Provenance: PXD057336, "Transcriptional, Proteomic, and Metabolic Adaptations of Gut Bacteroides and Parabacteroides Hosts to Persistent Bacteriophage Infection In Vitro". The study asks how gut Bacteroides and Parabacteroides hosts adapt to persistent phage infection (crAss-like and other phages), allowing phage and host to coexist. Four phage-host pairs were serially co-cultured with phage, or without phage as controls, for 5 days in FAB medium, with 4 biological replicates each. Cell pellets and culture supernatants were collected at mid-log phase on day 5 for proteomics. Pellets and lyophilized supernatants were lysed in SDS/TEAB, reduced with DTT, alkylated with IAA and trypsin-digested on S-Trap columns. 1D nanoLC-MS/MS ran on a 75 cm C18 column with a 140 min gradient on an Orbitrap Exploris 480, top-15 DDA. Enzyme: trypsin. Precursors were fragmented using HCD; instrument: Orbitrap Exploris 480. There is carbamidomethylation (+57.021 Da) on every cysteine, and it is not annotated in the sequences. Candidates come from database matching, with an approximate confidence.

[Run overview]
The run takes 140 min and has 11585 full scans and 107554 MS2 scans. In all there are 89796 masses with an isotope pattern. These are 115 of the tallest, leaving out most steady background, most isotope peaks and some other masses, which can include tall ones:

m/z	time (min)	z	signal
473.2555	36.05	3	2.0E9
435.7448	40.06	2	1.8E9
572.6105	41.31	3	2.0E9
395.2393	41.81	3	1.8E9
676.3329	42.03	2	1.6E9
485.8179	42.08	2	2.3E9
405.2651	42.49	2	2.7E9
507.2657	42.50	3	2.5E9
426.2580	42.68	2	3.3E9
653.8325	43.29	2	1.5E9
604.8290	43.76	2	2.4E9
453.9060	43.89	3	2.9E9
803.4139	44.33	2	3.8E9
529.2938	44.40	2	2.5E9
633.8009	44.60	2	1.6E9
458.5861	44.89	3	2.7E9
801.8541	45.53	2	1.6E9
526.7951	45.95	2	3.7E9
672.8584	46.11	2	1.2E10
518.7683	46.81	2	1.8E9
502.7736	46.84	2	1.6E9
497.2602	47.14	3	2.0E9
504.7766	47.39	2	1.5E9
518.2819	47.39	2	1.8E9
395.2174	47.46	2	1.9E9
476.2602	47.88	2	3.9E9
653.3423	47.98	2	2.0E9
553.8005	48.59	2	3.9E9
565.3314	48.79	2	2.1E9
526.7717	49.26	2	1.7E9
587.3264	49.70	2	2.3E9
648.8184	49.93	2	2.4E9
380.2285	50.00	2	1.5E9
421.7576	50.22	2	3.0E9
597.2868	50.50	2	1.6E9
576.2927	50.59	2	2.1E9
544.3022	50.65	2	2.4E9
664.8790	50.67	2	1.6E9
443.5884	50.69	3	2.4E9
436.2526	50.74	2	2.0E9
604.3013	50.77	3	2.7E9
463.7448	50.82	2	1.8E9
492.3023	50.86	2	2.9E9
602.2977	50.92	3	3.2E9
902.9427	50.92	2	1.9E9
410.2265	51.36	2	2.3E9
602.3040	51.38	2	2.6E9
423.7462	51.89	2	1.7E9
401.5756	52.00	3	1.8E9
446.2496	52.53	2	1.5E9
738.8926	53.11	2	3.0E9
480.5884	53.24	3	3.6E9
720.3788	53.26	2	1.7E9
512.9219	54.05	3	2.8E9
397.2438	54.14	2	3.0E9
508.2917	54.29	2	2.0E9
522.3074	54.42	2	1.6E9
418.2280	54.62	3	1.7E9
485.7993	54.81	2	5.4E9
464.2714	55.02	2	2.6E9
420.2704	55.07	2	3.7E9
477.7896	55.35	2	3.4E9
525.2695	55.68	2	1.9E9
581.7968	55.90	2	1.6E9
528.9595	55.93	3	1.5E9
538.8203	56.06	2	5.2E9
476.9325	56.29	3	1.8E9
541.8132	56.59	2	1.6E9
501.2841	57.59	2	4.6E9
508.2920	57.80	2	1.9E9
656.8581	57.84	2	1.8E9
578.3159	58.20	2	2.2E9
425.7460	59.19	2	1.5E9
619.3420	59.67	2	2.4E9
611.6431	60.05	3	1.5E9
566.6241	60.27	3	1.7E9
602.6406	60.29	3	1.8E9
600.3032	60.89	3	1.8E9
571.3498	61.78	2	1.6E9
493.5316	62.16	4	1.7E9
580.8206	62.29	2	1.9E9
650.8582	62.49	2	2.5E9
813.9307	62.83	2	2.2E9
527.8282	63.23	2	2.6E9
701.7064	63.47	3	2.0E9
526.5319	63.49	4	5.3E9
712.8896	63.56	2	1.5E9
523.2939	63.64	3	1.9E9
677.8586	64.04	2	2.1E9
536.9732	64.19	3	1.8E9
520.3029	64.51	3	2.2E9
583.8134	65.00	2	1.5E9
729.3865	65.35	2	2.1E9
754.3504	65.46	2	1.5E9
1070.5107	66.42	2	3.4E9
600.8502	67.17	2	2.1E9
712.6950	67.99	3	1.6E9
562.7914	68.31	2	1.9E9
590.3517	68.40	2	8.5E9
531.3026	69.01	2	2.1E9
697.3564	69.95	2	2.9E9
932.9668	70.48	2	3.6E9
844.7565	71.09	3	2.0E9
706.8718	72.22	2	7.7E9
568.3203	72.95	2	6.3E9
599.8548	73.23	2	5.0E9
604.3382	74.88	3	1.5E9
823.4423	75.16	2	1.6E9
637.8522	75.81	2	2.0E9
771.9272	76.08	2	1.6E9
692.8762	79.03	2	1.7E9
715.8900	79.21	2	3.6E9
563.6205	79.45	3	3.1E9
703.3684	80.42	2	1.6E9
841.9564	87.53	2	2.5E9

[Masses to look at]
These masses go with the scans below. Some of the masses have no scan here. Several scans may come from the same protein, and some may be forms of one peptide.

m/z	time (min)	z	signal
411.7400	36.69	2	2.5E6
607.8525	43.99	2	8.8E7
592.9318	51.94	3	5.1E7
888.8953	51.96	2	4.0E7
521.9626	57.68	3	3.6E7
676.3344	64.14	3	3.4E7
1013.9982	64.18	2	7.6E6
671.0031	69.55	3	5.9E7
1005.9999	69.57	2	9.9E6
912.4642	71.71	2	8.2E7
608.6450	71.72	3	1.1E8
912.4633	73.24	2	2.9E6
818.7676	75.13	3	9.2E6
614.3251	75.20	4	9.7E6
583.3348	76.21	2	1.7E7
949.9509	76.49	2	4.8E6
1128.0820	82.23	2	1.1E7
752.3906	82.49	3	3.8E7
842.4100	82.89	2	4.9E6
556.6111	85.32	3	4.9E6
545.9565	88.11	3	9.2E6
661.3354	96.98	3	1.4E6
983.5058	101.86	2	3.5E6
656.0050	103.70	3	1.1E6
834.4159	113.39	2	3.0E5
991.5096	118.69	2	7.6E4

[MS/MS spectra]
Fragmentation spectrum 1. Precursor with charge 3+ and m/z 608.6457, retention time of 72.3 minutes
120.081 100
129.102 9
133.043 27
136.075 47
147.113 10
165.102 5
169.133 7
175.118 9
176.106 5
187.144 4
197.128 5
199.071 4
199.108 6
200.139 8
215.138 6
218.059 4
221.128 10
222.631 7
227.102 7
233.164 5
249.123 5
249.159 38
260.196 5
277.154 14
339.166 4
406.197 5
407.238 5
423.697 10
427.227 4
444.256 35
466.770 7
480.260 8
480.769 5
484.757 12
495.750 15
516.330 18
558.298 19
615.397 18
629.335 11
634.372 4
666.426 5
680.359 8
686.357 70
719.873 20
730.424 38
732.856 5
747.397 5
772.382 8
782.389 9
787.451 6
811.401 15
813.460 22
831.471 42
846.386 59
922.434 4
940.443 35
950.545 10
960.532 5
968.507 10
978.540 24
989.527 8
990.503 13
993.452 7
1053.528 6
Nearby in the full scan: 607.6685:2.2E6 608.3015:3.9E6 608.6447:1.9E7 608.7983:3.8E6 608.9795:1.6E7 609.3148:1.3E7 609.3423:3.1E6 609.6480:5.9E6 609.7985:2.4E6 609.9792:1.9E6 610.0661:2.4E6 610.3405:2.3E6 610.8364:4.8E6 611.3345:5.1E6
Sequences that fit:
#1 RLFVVDTFCGANPATR: 99%
From: Phosphoenolpyruvate carboxykinase (ATP) (pckA, A0A6N2V4I3, Bacteroides intestinalis)
Peak assignments: immonium F = 120.081 | y7 = 686.357 | y8 = 846.386 | b7 = 831.471 | b6 = 730.424 | y4 = 444.256 | immonium C(cam) = 133.043 | b8 = 978.540 | b7-H2O = 813.460 | y5 = 558.298 | b4 = 516.330 | b5 = 615.397 | y6 = 629.335 | internal-TF-CO = 221.128 | a8 = 950.545 | y8(2+) = 423.697 | y1 = 175.118 | y4(2+) = 222.631 | y9 = 993.452 | b7-H2O(2+) = 407.238 | y3-H2O(2+) = 165.102 | b8-H2O = 960.532 | internal-TF = 249.123 | b8-H2O(2+) = 480.769 | internal-CG = 218.059 | y4-NH3 = 427.227

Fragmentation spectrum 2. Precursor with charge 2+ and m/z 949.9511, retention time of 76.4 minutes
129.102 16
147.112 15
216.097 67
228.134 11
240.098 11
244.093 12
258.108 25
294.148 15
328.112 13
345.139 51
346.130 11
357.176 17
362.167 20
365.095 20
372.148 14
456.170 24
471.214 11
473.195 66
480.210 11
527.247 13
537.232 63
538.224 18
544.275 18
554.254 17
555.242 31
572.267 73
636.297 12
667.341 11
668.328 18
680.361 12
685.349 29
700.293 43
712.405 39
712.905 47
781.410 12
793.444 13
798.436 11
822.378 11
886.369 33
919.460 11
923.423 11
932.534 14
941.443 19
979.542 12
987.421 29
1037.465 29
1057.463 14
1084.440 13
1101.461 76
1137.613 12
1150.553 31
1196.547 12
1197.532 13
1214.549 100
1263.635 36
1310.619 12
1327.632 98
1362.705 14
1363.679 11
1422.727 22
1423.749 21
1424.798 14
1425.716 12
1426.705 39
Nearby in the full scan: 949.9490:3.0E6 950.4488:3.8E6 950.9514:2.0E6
Sequences that fit:
#1 TNEQVILNTWYGGEM[+15.9949]K: 99%
From: Phosphoenolpyruvate carboxykinase (ATP) (pckA, A0A6N2V4I3, Bacteroides intestinalis)
Peak assignments: y10 = 1214.549 | y11 = 1327.632 | y9 = 1101.461 | b5 = 572.267 | b2 = 216.097 | b4 = 473.195 | y5 = 537.232 | b3 = 345.139 | y6 = 700.293 | y12 = 1426.705 | y11-CH4SO = 1263.635 | y7 = 886.369 | y10-CH4SO = 1150.553 | b5-NH3 = 555.242 | b6 = 685.349 | y8 = 987.421 | y9-CH4SO = 1037.465 | internal-EQ = 258.108 | b4-NH3 = 456.170 | p-NH3(2+) = 941.443 | b6-NH3 = 668.328 | a5 = 544.275 | b5-H2O = 554.254 | internal-EQV = 357.176 | y1-H2O = 129.102 | y2 = 294.148 | y1 = 147.112 | internal-NEQ = 372.148 | y12-CH4SO = 1362.705 | y10-NH3 = 1197.532 | y9-NH3 = 1084.440 | b3-NH3 = 328.112 | b7-NH3 = 781.410 | internal-NE = 244.093 | y10-H2O = 1196.547 | y6-CH4SO = 636.297 | internal-QV = 228.134 | internal-EQ-H2O = 240.098 | y8-CH4SO = 923.423 | b7 = 798.436 | y7-CH4SO = 822.378 | b6-H2O = 667.341 | y4 = 480.210

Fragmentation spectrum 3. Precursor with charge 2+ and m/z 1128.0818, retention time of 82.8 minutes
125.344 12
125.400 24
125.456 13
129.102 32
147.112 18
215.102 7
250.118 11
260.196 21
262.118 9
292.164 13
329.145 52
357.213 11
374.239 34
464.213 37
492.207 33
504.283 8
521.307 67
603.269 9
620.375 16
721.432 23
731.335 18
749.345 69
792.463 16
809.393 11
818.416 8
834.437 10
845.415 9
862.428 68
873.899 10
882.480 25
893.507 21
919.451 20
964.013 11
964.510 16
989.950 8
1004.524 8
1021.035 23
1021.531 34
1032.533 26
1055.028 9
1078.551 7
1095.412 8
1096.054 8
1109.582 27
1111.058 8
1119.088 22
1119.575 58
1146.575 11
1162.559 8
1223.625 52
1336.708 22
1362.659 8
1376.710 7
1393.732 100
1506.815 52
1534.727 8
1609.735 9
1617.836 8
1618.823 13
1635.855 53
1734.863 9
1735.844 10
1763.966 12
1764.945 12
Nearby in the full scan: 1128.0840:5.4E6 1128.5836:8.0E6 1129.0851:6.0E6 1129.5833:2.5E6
Sequences that fit:
#1 VDNYKELGLNSETATVFNLK: 99%
From: Phosphoenolpyruvate carboxykinase (ATP) (pckA, A0A6N2V4I3, Bacteroides intestinalis)
Peak assignments: y13 = 1393.732 | b6 = 749.345 | b7 = 862.428 | y4 = 521.307 | p-NH3(2+) = 1119.575 | y15 = 1635.855 | y14 = 1506.815 | b3 = 329.145 | y11 = 1223.625 | a4 = 464.213 | y18(2+) isotope = 1021.531 | y3 = 374.239 | b4 = 492.207 | y1-H2O = 129.102 | y10 = 1109.582 | b9 = 1032.533 | y16(2+) = 882.480 | y18(2+) = 1021.035 | y12 = 1336.708 | y8 = 893.507 | y2 = 260.196 | b8 = 919.451 | b6-H2O = 731.335 | y1 = 147.112 | y7 = 792.463 | y5 = 620.375 | y17(2+) isotope = 964.510 | internal-YK = 292.164 | y15-NH3 = 1618.823 | y16 = 1763.966 | b15-H2O(2+) = 809.393 | y17(2+) = 964.013 | y3-NH3 = 357.213 | b10 = 1146.575 | a7 = 834.437 | b19(2+) = 1055.028 | internal-FN = 262.118 | b16 = 1734.863 | y15-H2O = 1617.836 | y4-NH3 = 504.283 | b12 = 1362.659 | b14 = 1534.727 | y13-NH3 = 1376.710 | y19(2+) = 1078.551 | b2 = 215.102

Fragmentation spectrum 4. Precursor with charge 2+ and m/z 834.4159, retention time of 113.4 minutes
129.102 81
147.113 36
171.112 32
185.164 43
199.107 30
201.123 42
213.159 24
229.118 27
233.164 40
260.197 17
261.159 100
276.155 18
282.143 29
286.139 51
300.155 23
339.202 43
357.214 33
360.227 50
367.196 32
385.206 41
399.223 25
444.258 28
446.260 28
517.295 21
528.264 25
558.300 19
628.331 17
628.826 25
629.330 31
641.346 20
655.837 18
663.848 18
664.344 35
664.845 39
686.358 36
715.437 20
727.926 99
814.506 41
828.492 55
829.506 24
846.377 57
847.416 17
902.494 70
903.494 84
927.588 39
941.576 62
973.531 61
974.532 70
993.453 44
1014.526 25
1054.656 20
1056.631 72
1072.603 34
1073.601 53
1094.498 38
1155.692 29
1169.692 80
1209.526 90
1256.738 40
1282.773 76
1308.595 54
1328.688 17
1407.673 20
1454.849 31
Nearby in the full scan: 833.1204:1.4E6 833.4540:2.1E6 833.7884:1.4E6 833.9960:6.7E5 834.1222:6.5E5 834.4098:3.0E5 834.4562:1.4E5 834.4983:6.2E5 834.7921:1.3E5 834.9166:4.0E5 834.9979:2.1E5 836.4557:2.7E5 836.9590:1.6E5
Against scan 1, the neutral mass is about 156.10 Da lighter. Shared peaks include scan 1's y4, y5, y6, y7, y8 and y9. Moved by the same mass: that scan's b4 to 360.227 (b3 here).
Sequences that fit:
#1 LFVVDTFCGANPATR: 99%
From: Phosphoenolpyruvate carboxykinase (ATP) (pckA, A0A6N2V4I3, Bacteroides intestinalis)
Peak assignments: b2 = 261.159 | y11 = 1209.526 | y8 = 846.377 | y12 = 1308.595 | b3 = 360.227 | y9 = 993.453 | a2 = 233.164 | y10 = 1094.498 | y7 = 686.358 | y6 = 629.330 | y4 = 444.258 | y13 = 1407.673 | y5 = 558.300
Likely co-fragmented peptide: KLANQLGCQLEAVVAGTNLAGIEK, charge 3, m/z 833.12; its peaks: y1 = 147.113 | y2 = 276.155 | y4 = 446.260 | y5 = 517.295 | y9 = 902.494 | y10 = 973.531 | y11 = 1072.603

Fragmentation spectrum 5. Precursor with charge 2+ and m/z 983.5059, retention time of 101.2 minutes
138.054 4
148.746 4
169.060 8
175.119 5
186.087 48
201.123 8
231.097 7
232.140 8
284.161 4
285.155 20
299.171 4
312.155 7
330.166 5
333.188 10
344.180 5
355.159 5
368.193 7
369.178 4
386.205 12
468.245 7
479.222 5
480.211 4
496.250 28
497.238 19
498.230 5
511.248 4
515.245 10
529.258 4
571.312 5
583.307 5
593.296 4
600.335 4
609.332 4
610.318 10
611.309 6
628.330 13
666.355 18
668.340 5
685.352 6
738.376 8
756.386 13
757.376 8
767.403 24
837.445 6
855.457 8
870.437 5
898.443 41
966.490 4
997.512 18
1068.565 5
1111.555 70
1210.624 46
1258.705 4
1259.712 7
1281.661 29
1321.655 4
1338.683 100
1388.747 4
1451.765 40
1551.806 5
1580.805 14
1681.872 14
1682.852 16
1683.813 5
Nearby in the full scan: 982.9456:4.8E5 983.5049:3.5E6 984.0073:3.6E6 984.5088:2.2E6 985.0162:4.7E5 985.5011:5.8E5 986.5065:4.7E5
Sequences that fit:
#1 GQVTELGAVNVMTGIYTGR: 99%
From: Phosphoenolpyruvate carboxykinase (ATP) (pckA, A0A6N2V4I3, Bacteroides intestinalis)
Peak assignments: y13 = 1338.683 | y10 = 1111.555 | b2 = 186.087 | y11 = 1210.624 | y8 = 898.443 | y14 = 1451.765 | y12 = 1281.661 | y4 = 496.250 | y7 = 767.403 | b3 = 285.155 | b5-H2O = 497.238 | y6 = 666.355 | y9 = 997.512 | y15 = 1580.805 | b6 = 628.330 | b8 = 756.386 | b4 = 386.205 | b5 = 515.245 | b6-H2O = 610.318 | y3 = 333.188 | b2-NH3 = 169.060 | b9 = 855.457 | y2 = 232.140 | b8-H2O = 738.376 | internal-VT = 201.123 | internal-TE = 231.097 | internal-VTE-H2O = 312.155 | b4-H2O = 368.193 | b7 = 685.352 | b6-NH3 = 611.309 | b9-H2O = 837.445 | internal-VTE = 330.166 | y1 = 175.119 | b11 = 1068.565 | internal-TEL = 344.180 | y4-NH3 = 479.222 | b4-NH3 = 369.178 | a6 = 600.335 | y13-NH3 = 1321.655 | y5 = 609.332

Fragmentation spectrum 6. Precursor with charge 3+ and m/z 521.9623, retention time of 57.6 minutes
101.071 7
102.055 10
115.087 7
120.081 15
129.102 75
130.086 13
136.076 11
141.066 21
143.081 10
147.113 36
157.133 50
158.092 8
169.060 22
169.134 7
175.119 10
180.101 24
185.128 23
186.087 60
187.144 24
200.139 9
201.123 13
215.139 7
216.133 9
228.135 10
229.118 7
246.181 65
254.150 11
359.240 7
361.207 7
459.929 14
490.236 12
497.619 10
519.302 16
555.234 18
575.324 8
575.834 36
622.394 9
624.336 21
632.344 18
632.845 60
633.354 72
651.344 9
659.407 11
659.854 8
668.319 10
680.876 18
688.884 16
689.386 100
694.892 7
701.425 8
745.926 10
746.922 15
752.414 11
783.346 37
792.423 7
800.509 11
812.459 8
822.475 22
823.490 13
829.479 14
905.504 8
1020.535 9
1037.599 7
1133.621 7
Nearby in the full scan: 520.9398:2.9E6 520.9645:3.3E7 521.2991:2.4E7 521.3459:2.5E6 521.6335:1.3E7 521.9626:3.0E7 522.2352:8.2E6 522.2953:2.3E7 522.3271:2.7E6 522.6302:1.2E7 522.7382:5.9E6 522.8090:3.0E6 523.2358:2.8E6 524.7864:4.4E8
Sequences that fit:
#1 ANLDLSKYGIKDVK: 99%
From: Phosphoenolpyruvate carboxykinase (ATP) (pckA, A0A6N2V4I3, Bacteroides intestinalis)
Peak assignments: y1-H2O = 129.102 | y11(2+) = 633.354 | y2 = 246.181 | b2 = 186.087 | y1 = 147.113 | y7 = 822.475 | b2-NH3 = 169.060 | y9(2+) = 519.302 | y13(2+) = 746.922 | y1-NH3 = 130.086 | y6 = 659.407 | immonium Y = 136.076 | b12-NH3(2+) = 651.344 | a2 = 158.092 | b12(2+) = 659.854 | y9 = 1037.599 | y3 = 361.207

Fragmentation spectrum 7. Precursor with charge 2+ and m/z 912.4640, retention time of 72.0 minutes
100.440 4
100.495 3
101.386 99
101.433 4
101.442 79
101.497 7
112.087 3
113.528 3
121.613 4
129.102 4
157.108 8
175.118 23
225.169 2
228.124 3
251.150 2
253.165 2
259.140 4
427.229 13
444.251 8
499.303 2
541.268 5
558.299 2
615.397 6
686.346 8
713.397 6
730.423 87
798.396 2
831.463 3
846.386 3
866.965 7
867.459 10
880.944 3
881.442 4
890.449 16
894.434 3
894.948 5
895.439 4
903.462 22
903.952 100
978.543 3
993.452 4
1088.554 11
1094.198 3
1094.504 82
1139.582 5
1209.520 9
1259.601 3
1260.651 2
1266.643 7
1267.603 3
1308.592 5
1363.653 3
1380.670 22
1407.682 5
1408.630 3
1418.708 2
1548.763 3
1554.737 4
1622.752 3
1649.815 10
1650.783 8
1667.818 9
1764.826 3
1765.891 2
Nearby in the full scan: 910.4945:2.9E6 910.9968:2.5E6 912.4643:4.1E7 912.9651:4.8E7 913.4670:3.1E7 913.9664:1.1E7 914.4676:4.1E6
The same neutral mass as scan 1, at another charge and at about the same time. Recurring here: that scan's b7, b8, y1, y4, y5, y7, y8 and y9.
Sequences that fit:
#1 RLFVVDTFCGANPATR: 99%
From: Phosphoenolpyruvate carboxykinase (ATP) (pckA, A0A6N2V4I3, Bacteroides intestinalis)
Peak assignments: p-NH3(2+) = 903.952 | b6 = 730.423 | y10 = 1094.504 | y1 = 175.118 | b12 = 1380.670 | p-H2O(2+) = 903.462 | y4-NH3 = 427.229 | b15 = 1649.815 | y11 = 1209.520 | y15 = 1667.818 | y7 = 686.346 | y1-H2O = 157.108 | y4 = 444.251 | y15-NH3 = 1650.783 | b11 = 1266.643 | b5 = 615.397 | b6-NH3 = 713.397 | y12 = 1308.592 | y13 = 1407.682 | y5-NH3 = 541.268 | y9 = 993.452 | y14 = 1554.737 | y2-NH3 = 259.140 | b12-NH3 = 1363.653 | b8 = 978.543 | b14 = 1548.763 | immonium R-NH3 = 112.087 | y8 = 846.386 | b7 = 831.463 | y5 = 558.299 | b2-NH3 = 253.165 | b4-NH3 = 499.303

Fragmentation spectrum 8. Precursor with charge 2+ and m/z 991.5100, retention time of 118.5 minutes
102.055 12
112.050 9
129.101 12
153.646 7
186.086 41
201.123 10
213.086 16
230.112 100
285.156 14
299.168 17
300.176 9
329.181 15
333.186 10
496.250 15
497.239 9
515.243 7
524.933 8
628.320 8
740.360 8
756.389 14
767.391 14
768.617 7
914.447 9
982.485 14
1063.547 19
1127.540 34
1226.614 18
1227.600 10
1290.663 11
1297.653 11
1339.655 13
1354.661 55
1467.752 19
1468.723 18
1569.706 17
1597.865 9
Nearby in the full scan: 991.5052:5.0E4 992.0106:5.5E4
Compared with scan 5, the neutral mass is about 16.01 Da heavier. Recurring here: that scan's b2, b3, b5, b6, b8, y3, y4 and y7. Moved by the same mass: that scan's y8 to 914.447, y10 to 1127.540, y11 to 1226.614, y12 to 1297.653, y13 to 1354.661.
Sequences that fit:
#1 GQVTELGAVNVM[+15.9949]TGIYTGR: 90%
From: Phosphoenolpyruvate carboxykinase (ATP) (pckA, A0A6N2V4I3, Bacteroides intestinalis)
Peak assignments: y13 = 1354.661 | b2 = 186.086 | y10 = 1127.540 | y10-CH4SO = 1063.547 | y14 = 1467.752 | y11 = 1226.614 | b15-H2O = 1468.723 | y4 = 496.250 | internal-QVT = 329.181 | b3 = 285.156 | y7 = 767.391 | p-H2O(2+) = 982.485 | b8 = 756.389 | immonium E = 102.055 | y12 = 1297.653 | y3 = 333.186 | internal-VT = 201.123 | b5-H2O = 497.239 | y8 = 914.447 | b6 = 628.320 | b5 = 515.243

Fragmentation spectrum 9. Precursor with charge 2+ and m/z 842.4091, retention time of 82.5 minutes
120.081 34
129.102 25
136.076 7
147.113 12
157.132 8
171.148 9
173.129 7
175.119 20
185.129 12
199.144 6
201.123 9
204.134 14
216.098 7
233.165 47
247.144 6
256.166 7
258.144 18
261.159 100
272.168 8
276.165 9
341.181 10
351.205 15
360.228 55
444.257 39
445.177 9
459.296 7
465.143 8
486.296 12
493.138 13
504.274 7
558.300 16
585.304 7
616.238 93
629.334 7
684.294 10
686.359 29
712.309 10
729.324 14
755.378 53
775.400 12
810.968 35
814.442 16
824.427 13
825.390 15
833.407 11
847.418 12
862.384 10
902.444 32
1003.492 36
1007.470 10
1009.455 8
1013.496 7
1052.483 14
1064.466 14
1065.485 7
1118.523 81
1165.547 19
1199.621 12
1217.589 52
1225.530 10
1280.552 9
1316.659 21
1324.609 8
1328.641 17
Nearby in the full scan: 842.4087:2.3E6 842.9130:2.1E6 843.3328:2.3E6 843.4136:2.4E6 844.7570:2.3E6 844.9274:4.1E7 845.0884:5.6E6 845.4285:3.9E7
Sequences that fit: unassigned

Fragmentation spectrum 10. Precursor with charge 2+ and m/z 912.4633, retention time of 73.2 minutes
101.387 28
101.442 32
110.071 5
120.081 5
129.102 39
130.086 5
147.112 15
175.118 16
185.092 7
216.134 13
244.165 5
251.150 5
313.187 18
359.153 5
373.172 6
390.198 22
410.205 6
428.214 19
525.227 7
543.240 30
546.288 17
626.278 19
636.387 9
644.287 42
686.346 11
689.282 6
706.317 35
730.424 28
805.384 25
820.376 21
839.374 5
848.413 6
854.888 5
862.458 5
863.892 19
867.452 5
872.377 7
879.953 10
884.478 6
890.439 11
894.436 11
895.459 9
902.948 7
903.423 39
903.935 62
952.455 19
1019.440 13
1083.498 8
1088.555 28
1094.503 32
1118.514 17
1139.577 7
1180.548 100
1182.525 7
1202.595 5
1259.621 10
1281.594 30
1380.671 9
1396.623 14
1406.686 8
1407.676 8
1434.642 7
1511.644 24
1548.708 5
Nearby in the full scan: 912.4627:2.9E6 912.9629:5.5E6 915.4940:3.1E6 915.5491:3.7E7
Same precursor as scan 7. Shared peaks include scan 7's b6, b12, y1, y10 and y13.
Sequences that fit:
#1 RLFVVDTFCGANPATR: 90%
From: Phosphoenolpyruvate carboxykinase (ATP) (pckA, A0A6N2V4I3, Bacteroides intestinalis)
Peak assignments: y10 = 1094.503 | b6 = 730.424 | y1 = 175.118 | b12 = 1380.671 | y13 = 1407.676 | immonium F = 120.081

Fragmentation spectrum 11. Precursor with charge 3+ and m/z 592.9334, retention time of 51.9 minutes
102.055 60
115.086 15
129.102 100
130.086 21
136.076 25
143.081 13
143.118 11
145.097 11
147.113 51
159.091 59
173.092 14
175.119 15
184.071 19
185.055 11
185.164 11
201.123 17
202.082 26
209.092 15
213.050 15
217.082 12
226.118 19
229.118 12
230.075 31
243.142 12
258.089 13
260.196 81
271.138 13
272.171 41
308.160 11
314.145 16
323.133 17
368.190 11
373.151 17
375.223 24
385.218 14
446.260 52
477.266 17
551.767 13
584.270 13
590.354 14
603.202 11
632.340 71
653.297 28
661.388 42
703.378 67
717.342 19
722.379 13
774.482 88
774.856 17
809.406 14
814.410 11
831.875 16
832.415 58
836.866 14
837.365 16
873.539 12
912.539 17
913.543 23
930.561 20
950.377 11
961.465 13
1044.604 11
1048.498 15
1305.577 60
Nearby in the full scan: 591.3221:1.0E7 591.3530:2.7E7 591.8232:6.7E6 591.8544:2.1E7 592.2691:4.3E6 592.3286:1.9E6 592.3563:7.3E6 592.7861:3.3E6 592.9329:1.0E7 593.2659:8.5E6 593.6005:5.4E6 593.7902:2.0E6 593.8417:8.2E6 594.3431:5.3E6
Sequences that fit:
#1 NDNKPCSEEAWADLK: 99%
From: Phosphoenolpyruvate carboxykinase (ATP) (pckA, A0A6N2V4I3, Bacteroides intestinalis)
Peak assignments: y1-H2O = 129.102 | y2 = 260.196 | y5 = 632.340 | y6 = 703.378 | immonium E = 102.055 | y11 = 1305.577 | immonium W = 159.091 | y7 = 832.415 | y4 = 446.260 | y1 = 147.113 | b2 = 230.075 | y11(2+) = 653.297 | a2 = 202.082 | y3 = 375.223 | y1-NH3 = 130.086 | y12(2+) = 717.342 | internal-WAD = 373.151 | internal-DL-CO = 201.123 | y14(2+) = 831.875 | b2-NH3 = 213.050 | y9 = 1048.498 | y8 = 961.465 | internal-PC = 258.089 | internal-DL = 229.118 | internal-SE = 217.082 | y5-NH3(2+) = 308.160 | y7-H2O = 814.410
Likely co-fragmented peptide: AANGVIAITTQK, charge 2, m/z 593.84; its peaks: b2 = 143.081 | b4 = 314.145 | y4 = 477.266 | y5 = 590.354 | y6 = 661.388 | y8 = 873.539 | y9 = 930.561 | y10 = 1044.604

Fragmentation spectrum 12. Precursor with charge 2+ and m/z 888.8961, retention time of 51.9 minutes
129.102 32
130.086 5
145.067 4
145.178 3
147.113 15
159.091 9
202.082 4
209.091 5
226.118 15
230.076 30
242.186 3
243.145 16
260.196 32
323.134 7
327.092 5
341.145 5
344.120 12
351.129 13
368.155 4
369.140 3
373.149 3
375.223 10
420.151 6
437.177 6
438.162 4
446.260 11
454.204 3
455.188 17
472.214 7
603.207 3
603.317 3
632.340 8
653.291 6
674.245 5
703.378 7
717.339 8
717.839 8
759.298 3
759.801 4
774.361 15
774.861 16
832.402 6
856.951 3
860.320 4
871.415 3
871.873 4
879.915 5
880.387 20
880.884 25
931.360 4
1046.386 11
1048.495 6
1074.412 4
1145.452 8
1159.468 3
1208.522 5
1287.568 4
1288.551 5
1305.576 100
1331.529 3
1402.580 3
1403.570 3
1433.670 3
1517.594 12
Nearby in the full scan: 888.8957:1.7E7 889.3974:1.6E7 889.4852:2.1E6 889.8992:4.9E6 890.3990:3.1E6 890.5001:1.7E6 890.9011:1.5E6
The same neutral mass as scan 11, at another charge and at about the same time. Shared peaks include that scan's y3, y4, y5, y6, y9, y11, y11(2+) and y12(2+).
Sequences that fit:
#1 NDNKPCSEEAWADLK: 99%
From: Phosphoenolpyruvate carboxykinase (ATP) (pckA, A0A6N2V4I3, Bacteroides intestinalis)
Peak assignments: y11 = 1305.576 | y2 = 260.196 | y1-H2O = 129.102 | b2 = 230.076 | p-NH3(2+) isotope = 880.884 | p-NH3(2+) = 880.387 | b4-NH3 = 455.188 | internal-NK = 243.145 | y13(2+) isotope = 774.861 | y1 = 147.113 | y13(2+) = 774.361 | b13 = 1517.594 | b3 = 344.120 | y4 = 446.260 | y3 = 375.223 | immonium W = 159.091 | y12(2+) isotope = 717.839 | b10 = 1145.452 | y5 = 632.340 | y12(2+) = 717.339 | y6 = 703.378 | b4 = 472.214 | y9 = 1048.495 | y11(2+) = 653.291 | y1-NH3 = 130.086 | y10 = 1208.522 | b3-NH3 = 327.092 | y11-NH3 = 1288.551 | internal-PCSEEA = 674.245 | a2 = 202.082 | b13(2+) isotope = 759.801 | b9 = 1074.412 | y11-H2O = 1287.568 | b13(2+) = 759.298 | b11 = 1331.529 | y2-H2O = 242.186 | internal-WAD = 373.149 | b4-H2O = 454.204 | internal-PCSEE = 603.207 | y12 = 1433.670

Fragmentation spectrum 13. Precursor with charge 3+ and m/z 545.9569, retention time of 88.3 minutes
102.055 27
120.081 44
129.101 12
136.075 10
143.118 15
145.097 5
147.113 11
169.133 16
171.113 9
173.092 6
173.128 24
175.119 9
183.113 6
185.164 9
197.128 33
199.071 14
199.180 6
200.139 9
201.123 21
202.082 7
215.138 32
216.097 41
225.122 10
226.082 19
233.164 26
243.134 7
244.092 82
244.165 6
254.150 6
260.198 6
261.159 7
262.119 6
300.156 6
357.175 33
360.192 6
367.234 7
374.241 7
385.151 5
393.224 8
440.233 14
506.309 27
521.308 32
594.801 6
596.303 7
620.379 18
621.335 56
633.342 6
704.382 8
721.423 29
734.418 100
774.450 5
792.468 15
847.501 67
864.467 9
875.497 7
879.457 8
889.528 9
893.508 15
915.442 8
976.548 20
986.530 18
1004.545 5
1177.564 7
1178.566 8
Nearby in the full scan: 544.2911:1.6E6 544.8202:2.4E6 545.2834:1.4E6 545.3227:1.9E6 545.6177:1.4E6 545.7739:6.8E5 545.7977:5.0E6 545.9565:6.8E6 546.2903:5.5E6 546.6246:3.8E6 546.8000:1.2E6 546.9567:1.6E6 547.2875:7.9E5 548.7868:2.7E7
Relative to scan 3, the neutral mass is about 619.30 Da lighter. Shared peaks include scan 3's y1, y2, y3, y4, y5, y7 and y8. Moved by the same mass: scan 3's b7 to 243.134 (b2 here), b8 to 300.156 (b3 here), b14 to 915.442 (b9 here).
Sequences that fit:
#1 ELGLNSETATVFNLK: 99%
From: Phosphoenolpyruvate carboxykinase (ATP) (pckA, A0A6N2V4I3, Bacteroides intestinalis)
Peak assignments: immonium F = 120.081 | a2 = 215.138 | y4 = 521.308 | y6 = 721.423 | a1 = 102.055 | y5 = 620.379 | y7 = 792.468 | y8 = 893.508 | y1-H2O = 129.101 | y1 = 147.113 | b2-H2O = 225.122 | b9 = 915.442 | y3 = 374.241 | y8-H2O = 875.497 | y4(2+) = 261.159 | b2 = 243.134 | b6-H2O = 596.303 | y2 = 260.198 | b3 = 300.156 | y7-H2O = 774.450 | y9-H2O = 1004.545
Likely co-fragmented peptide: NEIIDIFAR, charge 2, m/z 545.80; its peaks: y1 = 175.119 | b2 = 244.092 | b3 = 357.175 | y3 = 393.224 | y4 = 506.309 | y5 = 621.335 | y6 = 734.418 | y7 = 847.501 | y8 = 976.548

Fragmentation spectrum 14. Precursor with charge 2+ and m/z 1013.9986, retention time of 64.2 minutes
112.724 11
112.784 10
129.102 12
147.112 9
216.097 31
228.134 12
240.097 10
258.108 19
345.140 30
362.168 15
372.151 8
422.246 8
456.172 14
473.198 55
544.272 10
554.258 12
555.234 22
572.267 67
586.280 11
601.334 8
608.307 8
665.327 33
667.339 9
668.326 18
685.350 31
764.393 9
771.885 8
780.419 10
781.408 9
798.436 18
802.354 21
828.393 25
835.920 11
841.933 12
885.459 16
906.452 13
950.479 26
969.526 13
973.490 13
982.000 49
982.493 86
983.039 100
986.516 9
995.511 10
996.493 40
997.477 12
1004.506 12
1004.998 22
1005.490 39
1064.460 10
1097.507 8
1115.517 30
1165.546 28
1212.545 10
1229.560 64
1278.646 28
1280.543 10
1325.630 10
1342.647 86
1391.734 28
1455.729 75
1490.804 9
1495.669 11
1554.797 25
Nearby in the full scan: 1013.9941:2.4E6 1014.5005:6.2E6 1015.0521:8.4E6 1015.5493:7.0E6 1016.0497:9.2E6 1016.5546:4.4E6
Against scan 2, the neutral mass is about 128.10 Da heavier. Shared peaks include scan 2's b2, b3, b4, b5, b6, b7 and y1. Shifted by that mass: that scan's y2 to 422.246 (y3 here), y4 to 608.307 (y5 here), y5 to 665.327 (y6 here), y6 to 828.393 (y7 here), y8 to 1115.517 (y9 here).
Sequences that fit:
#1 TNEQVILNTWYGGEM[+15.9949]KK: 99%
From: Phosphoenolpyruvate carboxykinase (ATP) (pckA, A0A6N2V4I3, Bacteroides intestinalis)
Peak assignments: p-CH4SO(2+) isotope = 982.493 | y11 = 1342.647 | y12 = 1455.729 | b5 = 572.267 | y10 = 1229.560 | b4 = 473.198 | p-CH4SO(2+) = 982.000 | b9-NH3 = 996.493 | p-NH3(2+) = 1005.490 | y6 = 665.327 | b6 = 685.350 | b2 = 216.097 | b3 = 345.140 | y9 = 1115.517 | y11-CH4SO = 1278.646 | y12-CH4SO = 1391.734 | y13 = 1554.797 | y7 = 828.393 | p-H2O(2+) = 1004.998 | internal-EQ = 258.108 | b7 = 798.436 | b6-NH3 = 668.326 | b4-NH3 = 456.172 | y15(2+) = 906.452 | y14(2+) = 841.933 | y1-H2O = 129.102 | internal-QV = 228.134 | b5-H2O = 554.258 | b9-H2O = 995.511 | a5 = 544.272 | y10-NH3 = 1212.545 | b7-H2O = 780.419 | internal-EQ-H2O = 240.097 | y13-CH4SO = 1490.804 | b7-NH3 = 781.408 | y7-CH4SO = 764.393 | y1 = 147.112 | b6-H2O = 667.339 | y3 = 422.246 | y6-CH4SO = 601.334 | y5 = 608.307 | internal-NEQ = 372.151 | y9-H2O = 1097.507

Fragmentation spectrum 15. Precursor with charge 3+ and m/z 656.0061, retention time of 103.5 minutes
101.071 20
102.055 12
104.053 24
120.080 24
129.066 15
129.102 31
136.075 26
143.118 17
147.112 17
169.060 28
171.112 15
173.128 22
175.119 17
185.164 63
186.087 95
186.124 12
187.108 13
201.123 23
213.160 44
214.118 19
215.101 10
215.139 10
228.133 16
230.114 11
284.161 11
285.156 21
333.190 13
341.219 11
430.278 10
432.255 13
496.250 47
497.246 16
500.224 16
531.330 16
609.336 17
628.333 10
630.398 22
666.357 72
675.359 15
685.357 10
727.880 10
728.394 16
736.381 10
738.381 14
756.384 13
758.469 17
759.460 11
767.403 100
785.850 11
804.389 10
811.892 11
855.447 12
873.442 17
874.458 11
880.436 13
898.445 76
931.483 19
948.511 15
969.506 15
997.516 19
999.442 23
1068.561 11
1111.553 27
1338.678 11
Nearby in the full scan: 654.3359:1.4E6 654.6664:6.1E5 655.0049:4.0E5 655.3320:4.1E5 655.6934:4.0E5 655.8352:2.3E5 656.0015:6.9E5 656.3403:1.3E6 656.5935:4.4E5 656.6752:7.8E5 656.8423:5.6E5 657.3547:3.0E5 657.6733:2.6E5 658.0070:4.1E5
Same neutral mass as scan 5, at another charge, but 2 min later. Recurring here: scan 5's y4, y5, y6, y7, y8, y9, y10 and y13.
Sequences that fit:
#1 GQVTELGAVNVMTGIYTGR: 99%
From: Phosphoenolpyruvate carboxykinase (ATP) (pckA, A0A6N2V4I3, Bacteroides intestinalis)
Peak assignments: y7 = 767.403 | b2 = 186.087 | y8 = 898.445 | y6 = 666.357 | y4 = 496.250 | b2-NH3 = 169.060 | y10 = 1111.553 | immonium Y = 136.075 | immonium M = 104.053 | internal-VT = 201.123 | internal-VT-CO = 173.128 | b3 = 285.156 | immonium Q = 101.071 | y9 = 997.516 | internal-VN = 214.118 | y1 = 175.119 | y5 = 609.336 | internal-LG-CO = 143.118 | internal-QV = 228.133 | a8 = 728.394 | internal-LG = 171.112 | b10 = 969.506 | internal-GA = 129.066 | b8-H2O = 738.381 | y8-H2O = 880.436 | b8 = 756.384 | y3 = 333.190 | internal-VN-CO = 186.124 | immonium E = 102.055 | b9 = 855.447 | internal-LGAV = 341.219 | b11 = 1068.561 | y13 = 1338.678 | b6 = 628.333 | b7 = 685.357

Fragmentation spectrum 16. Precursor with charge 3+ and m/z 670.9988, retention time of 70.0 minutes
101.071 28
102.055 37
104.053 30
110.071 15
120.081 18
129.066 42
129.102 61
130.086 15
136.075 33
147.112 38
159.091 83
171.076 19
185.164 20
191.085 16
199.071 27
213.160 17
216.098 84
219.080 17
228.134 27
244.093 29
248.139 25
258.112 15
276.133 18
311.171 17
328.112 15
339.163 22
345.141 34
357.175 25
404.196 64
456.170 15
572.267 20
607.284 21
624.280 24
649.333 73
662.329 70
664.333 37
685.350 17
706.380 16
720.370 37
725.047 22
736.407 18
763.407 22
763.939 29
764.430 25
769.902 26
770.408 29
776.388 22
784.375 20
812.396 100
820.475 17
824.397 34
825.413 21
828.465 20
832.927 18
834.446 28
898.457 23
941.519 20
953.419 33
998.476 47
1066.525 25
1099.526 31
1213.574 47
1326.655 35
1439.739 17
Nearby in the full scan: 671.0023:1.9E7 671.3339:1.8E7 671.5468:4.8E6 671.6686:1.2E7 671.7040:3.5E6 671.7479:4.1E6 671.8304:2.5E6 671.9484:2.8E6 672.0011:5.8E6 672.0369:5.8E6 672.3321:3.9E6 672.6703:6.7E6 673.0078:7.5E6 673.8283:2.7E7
Against scan 14, this peptide measures about 16.01 Da lighter. The peaks in common include scan 14's b2, b3, b5, b6 and y1. Moved by the same mass: that scan's y6 to 649.333, y7 to 812.396, y9 to 1099.526, y10 to 1213.574, y11 to 1326.655.
Sequences that fit:
#1 TNEQVILNTWYGGEMKK: 90%
From: Phosphoenolpyruvate carboxykinase (ATP) (pckA, A0A6N2V4I3, Bacteroides intestinalis)
Peak assignments: y7 = 812.396 | b2 = 216.098 | immonium W = 159.091 | y6 = 649.333 | y1-H2O = 129.102 | y10 = 1213.574 | y8 = 998.476 | y1 = 147.112 | y12(2+) = 720.370 | immonium E = 102.055 | y11 = 1326.655 | b3 = 345.141 | immonium Y = 136.075 | y9 = 1099.526 | immonium M = 104.053 | internal-NE = 244.093 | y13(2+) isotope = 770.408 | immonium Q = 101.071 | b2-NH3 = 199.071 | internal-QV = 228.134 | y13(2+) = 769.902 | internal-EQV = 357.175 | y15(2+) = 898.457 | internal-EQV-H2O = 339.163 | y10(2+) = 607.284 | y14-NH3(2+) = 825.413 | internal-VI-CO = 185.164 | b5 = 572.267 | y12 = 1439.739 | internal-VI = 213.160 | b6 = 685.350 | b4-NH3 = 456.170 | y1-NH3 = 130.086 | b3-NH3 = 328.112

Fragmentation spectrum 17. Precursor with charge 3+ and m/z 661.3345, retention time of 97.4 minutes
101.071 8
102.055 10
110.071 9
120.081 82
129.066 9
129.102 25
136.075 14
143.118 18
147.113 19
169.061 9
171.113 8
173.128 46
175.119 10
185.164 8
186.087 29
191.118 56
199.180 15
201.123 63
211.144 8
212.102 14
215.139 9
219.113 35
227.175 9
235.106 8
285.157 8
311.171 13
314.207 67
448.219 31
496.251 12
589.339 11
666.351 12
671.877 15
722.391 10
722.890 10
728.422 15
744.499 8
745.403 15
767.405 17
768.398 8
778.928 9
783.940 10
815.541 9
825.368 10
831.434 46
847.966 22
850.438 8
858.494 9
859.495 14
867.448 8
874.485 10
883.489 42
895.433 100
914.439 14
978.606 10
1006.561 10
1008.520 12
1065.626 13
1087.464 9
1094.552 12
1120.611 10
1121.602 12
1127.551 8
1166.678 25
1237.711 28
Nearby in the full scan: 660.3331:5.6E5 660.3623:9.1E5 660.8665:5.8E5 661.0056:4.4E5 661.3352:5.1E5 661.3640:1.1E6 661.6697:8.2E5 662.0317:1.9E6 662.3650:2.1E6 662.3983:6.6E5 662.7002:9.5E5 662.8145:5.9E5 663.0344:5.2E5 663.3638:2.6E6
The same neutral mass as scan 8, in a different charge state, but 21 min earlier. Recurring here: scan 8's b2, b3, y4, y7, y8 and y10.
Sequences that fit:
#1 GQVTELGAVNVM[+15.9949]TGIYTGR: 90%
From: Phosphoenolpyruvate carboxykinase (ATP) (pckA, A0A6N2V4I3, Bacteroides intestinalis)
Peak assignments: b2 = 186.087 | y7 = 767.405 | y8 = 914.439 | immonium Y = 136.075 | y6 = 666.351 | y4 = 496.251 | y1 = 175.119 | immonium E = 102.055 | b2-NH3 = 169.061 | b3 = 285.157 | immonium Q = 101.071 | y8-CH4SO = 850.438 | y10 = 1127.551
Likely co-fragmented peptide: AFAGADTLATSYALATAIKK, charge 3, m/z 662.03; its peaks: y1 = 147.113 | b2 = 219.113 | y7 = 744.499 | y10 = 1065.626 | y11 = 1166.678 | y12 = 1237.711

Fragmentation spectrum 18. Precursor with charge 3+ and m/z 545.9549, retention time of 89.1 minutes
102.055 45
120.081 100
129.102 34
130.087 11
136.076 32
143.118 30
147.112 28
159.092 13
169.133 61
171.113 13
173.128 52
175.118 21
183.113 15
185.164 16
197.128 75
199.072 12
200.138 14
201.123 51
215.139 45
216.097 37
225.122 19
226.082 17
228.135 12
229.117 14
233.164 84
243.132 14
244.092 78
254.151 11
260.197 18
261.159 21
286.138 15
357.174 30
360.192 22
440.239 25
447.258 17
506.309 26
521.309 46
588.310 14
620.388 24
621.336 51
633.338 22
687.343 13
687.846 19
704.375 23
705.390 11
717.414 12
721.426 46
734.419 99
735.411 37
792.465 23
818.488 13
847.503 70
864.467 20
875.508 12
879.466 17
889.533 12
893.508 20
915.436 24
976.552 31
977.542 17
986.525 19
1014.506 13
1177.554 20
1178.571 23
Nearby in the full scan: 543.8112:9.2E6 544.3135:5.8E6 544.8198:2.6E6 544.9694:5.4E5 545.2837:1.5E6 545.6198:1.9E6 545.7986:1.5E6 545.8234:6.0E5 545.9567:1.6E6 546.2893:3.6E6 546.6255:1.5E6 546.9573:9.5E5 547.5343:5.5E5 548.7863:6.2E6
The same precursor as scan 13. Recurring here: that scan's y1, y2, y4, y4(2+), y5, y6, y7 and y8.
Sequences that fit:
#1 ELGLNSETATVFNLK: 99%
From: Phosphoenolpyruvate carboxykinase (ATP) (pckA, A0A6N2V4I3, Bacteroides intestinalis)
Peak assignments: immonium F = 120.081 | y6 = 721.426 | y4 = 521.309 | a1 = 102.055 | a2 = 215.139 | y1-H2O = 129.102 | y1 = 147.112 | y5 = 620.388 | b9 = 915.436 | y7 = 792.465 | y4(2+) = 261.159 | y8 = 893.508 | b2-H2O = 225.122 | y2 = 260.197 | y8(2+) = 447.258 | b2 = 243.132 | y8-H2O = 875.508 | y1-NH3 = 130.087

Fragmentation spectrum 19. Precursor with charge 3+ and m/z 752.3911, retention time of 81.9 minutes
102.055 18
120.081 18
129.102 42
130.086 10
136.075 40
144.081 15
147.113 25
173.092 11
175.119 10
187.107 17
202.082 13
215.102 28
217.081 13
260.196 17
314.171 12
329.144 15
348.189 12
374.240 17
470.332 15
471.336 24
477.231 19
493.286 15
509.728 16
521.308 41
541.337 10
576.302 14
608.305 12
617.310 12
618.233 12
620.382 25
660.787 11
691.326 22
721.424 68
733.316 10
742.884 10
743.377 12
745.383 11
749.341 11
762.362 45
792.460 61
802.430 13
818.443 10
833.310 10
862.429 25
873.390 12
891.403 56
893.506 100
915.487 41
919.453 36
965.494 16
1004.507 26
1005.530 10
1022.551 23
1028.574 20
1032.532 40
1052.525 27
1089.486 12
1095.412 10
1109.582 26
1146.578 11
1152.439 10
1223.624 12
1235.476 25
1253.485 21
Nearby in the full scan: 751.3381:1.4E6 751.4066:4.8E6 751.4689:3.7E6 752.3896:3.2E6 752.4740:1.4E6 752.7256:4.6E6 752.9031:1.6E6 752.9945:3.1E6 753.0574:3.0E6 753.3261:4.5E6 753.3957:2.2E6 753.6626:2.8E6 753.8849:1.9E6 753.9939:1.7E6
The same neutral mass as scan 3, at another charge. The peaks in common include scan 3's y2, y3, y4, y5, y7, y8, y10 and y11.
Sequences that fit:
#1 VDNYKELGLNSETATVFNLK: 99%
From: Phosphoenolpyruvate carboxykinase (ATP) (pckA, A0A6N2V4I3, Bacteroides intestinalis)
Peak assignments: y8 = 893.506 | y6 = 721.424 | y7 = 792.460 | y1-H2O = 129.102 | y4 = 521.308 | b9 = 1032.532 | immonium Y = 136.075 | b8 = 919.453 | b2 = 215.102 | y10 = 1109.582 | y1 = 147.113 | y5 = 620.382 | b7 = 862.429 | y9 = 1022.551 | immonium E = 102.055 | immonium F = 120.081 | y3 = 374.240 | y2 = 260.196 | a2 = 187.107 | b3 = 329.144 | internal-SE = 217.081 | internal-NS = 202.082 | y11 = 1223.624 | b11(2+) = 617.310 | b11-H2O(2+) = 608.305 | b10 = 1146.578 | internal-TA = 173.092 | b6 = 749.341 | y9-NH3 = 1005.530 | y1-NH3 = 130.086
Likely co-fragmented peptide: YDTMHGQFDGTIEADVENSK, charge 3, m/z 752.99; its peaks: y3 = 348.189 | y4 = 477.231 | y5 = 576.302 | y6 = 691.326 | y7 = 762.362 | y8 = 891.403 | b9 = 1095.412 | b10 = 1152.439 | b11 = 1253.485

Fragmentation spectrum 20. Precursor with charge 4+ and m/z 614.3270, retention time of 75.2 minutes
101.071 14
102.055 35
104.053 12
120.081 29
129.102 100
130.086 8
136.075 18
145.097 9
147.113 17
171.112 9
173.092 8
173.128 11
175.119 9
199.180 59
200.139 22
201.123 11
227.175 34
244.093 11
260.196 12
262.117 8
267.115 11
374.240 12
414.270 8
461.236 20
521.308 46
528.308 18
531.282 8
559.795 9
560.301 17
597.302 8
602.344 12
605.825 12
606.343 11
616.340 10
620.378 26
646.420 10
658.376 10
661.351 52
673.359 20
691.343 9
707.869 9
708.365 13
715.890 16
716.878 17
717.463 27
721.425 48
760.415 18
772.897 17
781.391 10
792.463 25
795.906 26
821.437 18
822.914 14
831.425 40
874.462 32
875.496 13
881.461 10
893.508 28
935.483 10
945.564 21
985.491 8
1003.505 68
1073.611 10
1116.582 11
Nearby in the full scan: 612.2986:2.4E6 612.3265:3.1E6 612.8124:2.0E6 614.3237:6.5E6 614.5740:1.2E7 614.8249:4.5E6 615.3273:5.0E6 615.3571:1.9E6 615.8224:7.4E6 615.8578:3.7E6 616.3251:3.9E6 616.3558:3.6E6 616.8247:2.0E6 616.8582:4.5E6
Relative to scan 19, the neutral mass is about 199.13 Da heavier. Recurring here: that scan's y1, y2, y3, y4, y5, y6, y7 and y8. Moved by the same mass, divided by the ion's charge: that scan's b11(2+) to 716.878 (b13(2+) here).
Sequences that fit:
#1 AKVDNYKELGLNSETATVFNLK: 99%
From: Phosphoenolpyruvate carboxykinase (ATP) (pckA, A0A6N2V4I3, Bacteroides intestinalis)
Peak assignments: y1-H2O = 129.102 | y6 = 721.425 | y4 = 521.308 | immonium E = 102.055 | immonium F = 120.081 | y8 = 893.508 | y5 = 620.378 | y7 = 792.463 | b2 = 200.139 | b12(2+) = 673.359 | immonium Y = 136.075 | b13(2+) = 716.878 | y1 = 147.113 | b15-H2O(2+) = 822.914 | b13-NH3(2+) = 708.365 | y8-H2O = 875.496 | y3 = 374.240 | y2 = 260.196 | b11(2+) = 616.340 | b14(2+) = 781.391 | b13-H2O(2+) = 707.869 | b6 = 691.343 | b10(2+) = 559.795 | b9(2+) = 531.282 | y1-NH3 = 130.086

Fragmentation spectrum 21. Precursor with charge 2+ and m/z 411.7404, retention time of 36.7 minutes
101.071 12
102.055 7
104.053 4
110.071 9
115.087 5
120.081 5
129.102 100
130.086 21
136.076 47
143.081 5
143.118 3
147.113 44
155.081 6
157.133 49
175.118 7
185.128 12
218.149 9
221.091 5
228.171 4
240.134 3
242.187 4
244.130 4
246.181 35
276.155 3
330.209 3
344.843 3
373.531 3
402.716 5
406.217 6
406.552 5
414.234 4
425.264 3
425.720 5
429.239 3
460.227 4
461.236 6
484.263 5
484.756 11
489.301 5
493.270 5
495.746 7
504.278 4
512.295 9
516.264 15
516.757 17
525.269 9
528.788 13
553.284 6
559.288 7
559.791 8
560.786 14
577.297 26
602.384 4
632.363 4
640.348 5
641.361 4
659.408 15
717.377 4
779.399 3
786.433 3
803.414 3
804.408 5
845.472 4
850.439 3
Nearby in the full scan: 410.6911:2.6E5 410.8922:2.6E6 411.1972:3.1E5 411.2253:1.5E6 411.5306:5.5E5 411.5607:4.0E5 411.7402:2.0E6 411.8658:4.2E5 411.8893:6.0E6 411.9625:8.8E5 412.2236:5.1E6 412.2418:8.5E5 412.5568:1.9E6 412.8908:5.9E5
Against scan 6, the neutral mass is about 741.40 Da lighter. Recurring here: scan 6's y1, y2 and y6.
Sequences that fit:
#1 YGIKDVK: 85%
From: Phosphoenolpyruvate carboxykinase (ATP) (pckA, A0A6N2V4I3, Bacteroides intestinalis)
Peak assignments: y1-H2O = 129.102 | immonium Y = 136.076 | y1 = 147.113 | y2 = 246.181 | b5 = 577.297 | y1-NH3 = 130.086 | y6 = 659.408 | b5-H2O = 559.288 | b2 = 221.091 | y4 = 489.301 | y2-H2O = 228.171 | y5 = 602.384 | internal-GIKD = 414.234 | y6(2+) = 330.209
Likely co-fragmented peptide: LKADYQSHLR, charge 3, m/z 410.89; its peaks: y1 = 175.118 | b2 = 242.187 | y3 = 425.264 | y4 = 512.295 | y5 = 640.348 | y6 = 803.414

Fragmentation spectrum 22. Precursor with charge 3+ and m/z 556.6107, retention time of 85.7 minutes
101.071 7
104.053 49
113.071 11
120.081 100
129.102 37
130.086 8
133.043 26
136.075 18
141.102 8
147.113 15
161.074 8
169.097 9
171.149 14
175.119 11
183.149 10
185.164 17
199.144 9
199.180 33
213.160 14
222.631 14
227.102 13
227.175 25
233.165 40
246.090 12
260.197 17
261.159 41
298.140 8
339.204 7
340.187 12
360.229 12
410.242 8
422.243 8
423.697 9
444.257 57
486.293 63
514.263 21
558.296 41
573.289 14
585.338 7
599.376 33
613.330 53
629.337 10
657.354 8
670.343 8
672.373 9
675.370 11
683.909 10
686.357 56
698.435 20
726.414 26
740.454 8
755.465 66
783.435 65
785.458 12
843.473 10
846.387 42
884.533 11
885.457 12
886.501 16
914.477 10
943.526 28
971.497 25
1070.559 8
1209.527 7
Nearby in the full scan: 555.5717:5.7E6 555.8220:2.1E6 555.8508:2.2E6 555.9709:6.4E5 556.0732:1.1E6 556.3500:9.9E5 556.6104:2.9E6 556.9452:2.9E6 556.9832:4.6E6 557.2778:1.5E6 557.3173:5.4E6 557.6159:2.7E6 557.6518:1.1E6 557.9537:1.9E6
The same neutral mass as scan 4, in a different charge state, but 28 min earlier. Shared peaks include that scan's b2, b3, y4, y5, y6, y7, y8 and y11.
Sequences that fit:
#1 LFVVDTFCGANPATR: 99%
From: Phosphoenolpyruvate carboxykinase (ATP) (pckA, A0A6N2V4I3, Bacteroides intestinalis)
Peak assignments: immonium F = 120.081 | y4 = 444.257 | y7 = 686.357 | y8 = 846.387 | y5 = 558.296 | b2 = 261.159 | a2 = 233.165 | immonium C(cam) = 133.043 | y4(2+) = 222.631 | b3 = 360.229 | y1 = 175.119 | b6 = 675.370 | y6 = 629.337 | y8(2+) = 423.697 | b6-H2O = 657.354 | y11 = 1209.527
Likely co-fragmented peptide: LRDEVIGMGVLPEIK, charge 3, m/z 556.98; its peaks: y1 = 147.113 | y2 = 260.197 | y4 = 486.293 | b4 = 514.263 | y5 = 599.376 | b5 = 613.330 | b6 = 726.414 | y7 = 755.465 | b7 = 783.435 | y8 = 886.501 | b8 = 914.477 | y9 = 943.526 | b9 = 971.497 | b10 = 1070.559

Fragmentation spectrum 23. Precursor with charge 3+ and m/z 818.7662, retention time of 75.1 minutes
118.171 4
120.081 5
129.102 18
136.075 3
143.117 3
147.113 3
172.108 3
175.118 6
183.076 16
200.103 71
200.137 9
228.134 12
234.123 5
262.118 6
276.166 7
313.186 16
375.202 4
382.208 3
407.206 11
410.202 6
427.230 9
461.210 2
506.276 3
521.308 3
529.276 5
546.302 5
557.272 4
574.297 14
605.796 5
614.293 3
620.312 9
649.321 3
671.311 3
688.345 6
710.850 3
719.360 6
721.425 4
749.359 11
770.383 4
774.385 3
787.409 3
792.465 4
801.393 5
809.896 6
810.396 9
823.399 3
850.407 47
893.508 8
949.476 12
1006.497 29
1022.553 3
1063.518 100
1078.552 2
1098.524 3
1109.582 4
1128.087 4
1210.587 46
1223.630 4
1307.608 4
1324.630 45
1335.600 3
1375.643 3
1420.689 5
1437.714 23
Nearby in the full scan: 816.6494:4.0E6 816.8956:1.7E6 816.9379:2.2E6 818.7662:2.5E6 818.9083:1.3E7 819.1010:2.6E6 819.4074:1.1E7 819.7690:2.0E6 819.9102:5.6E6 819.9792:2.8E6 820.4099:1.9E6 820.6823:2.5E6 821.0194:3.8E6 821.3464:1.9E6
Same neutral mass as scan 20, at another charge and at about the same time. Recurring here: that scan's b2, y1, y4, y6, y7 and y8.
Sequences that fit:
#1 AKVDNYKELGLNSETATVFNLK: 90%
From: Phosphoenolpyruvate carboxykinase (ATP) (pckA, A0A6N2V4I3, Bacteroides intestinalis)
Peak assignments: y1-H2O = 129.102 | b2 = 200.137 | y8 = 893.508 | immonium F = 120.081 | y6 = 721.425 | y10 = 1109.582 | y7 = 792.465 | y11 = 1223.630 | y20(2+) = 1128.087 | y9 = 1022.553 | y4 = 521.308 | immonium Y = 136.075 | y1 = 147.113 | b15-NH3(2+) = 823.399 | y19(2+) = 1078.552
Likely co-fragmented peptide: AQLNFGGVTENVMTR, charge 2, m/z 818.90; its peaks: y1 = 175.118 | b2 = 200.103 | y2 = 276.166 | b3 = 313.186 | y3 = 407.206 | b4 = 427.230 | y4 = 506.276 | b5 = 574.297 | b7 = 688.345 | y6 = 749.359 | b8 = 787.409 | y7 = 850.407 | y8 = 949.476 | y9 = 1006.497 | y10 = 1063.518 | y11 = 1210.587 | y12 = 1324.630 | y13 = 1437.714

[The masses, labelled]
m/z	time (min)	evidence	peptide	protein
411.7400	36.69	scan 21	YGIKDVK	pckA
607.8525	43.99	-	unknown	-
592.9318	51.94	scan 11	NDNKPCSEEAWADLK	pckA
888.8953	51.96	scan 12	NDNKPCSEEAWADLK	pckA
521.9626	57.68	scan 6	ANLDLSKYGIKDVK	pckA
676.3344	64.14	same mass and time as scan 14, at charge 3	TNEQVILNTWYGGEM[+15.9949]KK	pckA
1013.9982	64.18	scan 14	TNEQVILNTWYGGEM[+15.9949]KK	pckA
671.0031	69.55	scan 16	TNEQVILNTWYGGEMKK	pckA
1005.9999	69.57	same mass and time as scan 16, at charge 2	TNEQVILNTWYGGEMKK	pckA
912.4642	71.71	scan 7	RLFVVDTFCGANPATR	pckA
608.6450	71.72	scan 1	RLFVVDTFCGANPATR	pckA
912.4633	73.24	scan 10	RLFVVDTFCGANPATR	pckA
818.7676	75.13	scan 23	AKVDNYKELGLNSETATVFNLK	pckA
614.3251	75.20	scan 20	AKVDNYKELGLNSETATVFNLK	pckA
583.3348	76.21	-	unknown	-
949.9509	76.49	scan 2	TNEQVILNTWYGGEM[+15.9949]K	pckA
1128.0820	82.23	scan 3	VDNYKELGLNSETATVFNLK	pckA
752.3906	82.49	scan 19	VDNYKELGLNSETATVFNLK	pckA
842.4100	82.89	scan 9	unknown	-
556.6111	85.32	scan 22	LFVVDTFCGANPATR	pckA
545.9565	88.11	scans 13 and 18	ELGLNSETATVFNLK	pckA
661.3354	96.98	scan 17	GQVTELGAVNVM[+15.9949]TGIYTGR	pckA
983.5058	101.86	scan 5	GQVTELGAVNVMTGIYTGR	pckA
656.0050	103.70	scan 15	GQVTELGAVNVMTGIYTGR	pckA
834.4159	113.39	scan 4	LFVVDTFCGANPATR	pckA
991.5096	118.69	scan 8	GQVTELGAVNVM[+15.9949]TGIYTGR	pckA

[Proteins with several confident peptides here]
- Scans 1, 2, 3, 4, 5, 6, 7, 8, 10, 11, 12, 13, 14, 15, 16, 17, 18, 19, 20, 21, 22 and 23: 11 peptides of Phosphoenolpyruvate carboxykinase (ATP) (pckA, A0A6N2V4I3, Bacteroides intestinalis). These scans cover residues 2-15, 41-59, 85-99, 110-125 and 169-207 of its 535 residues.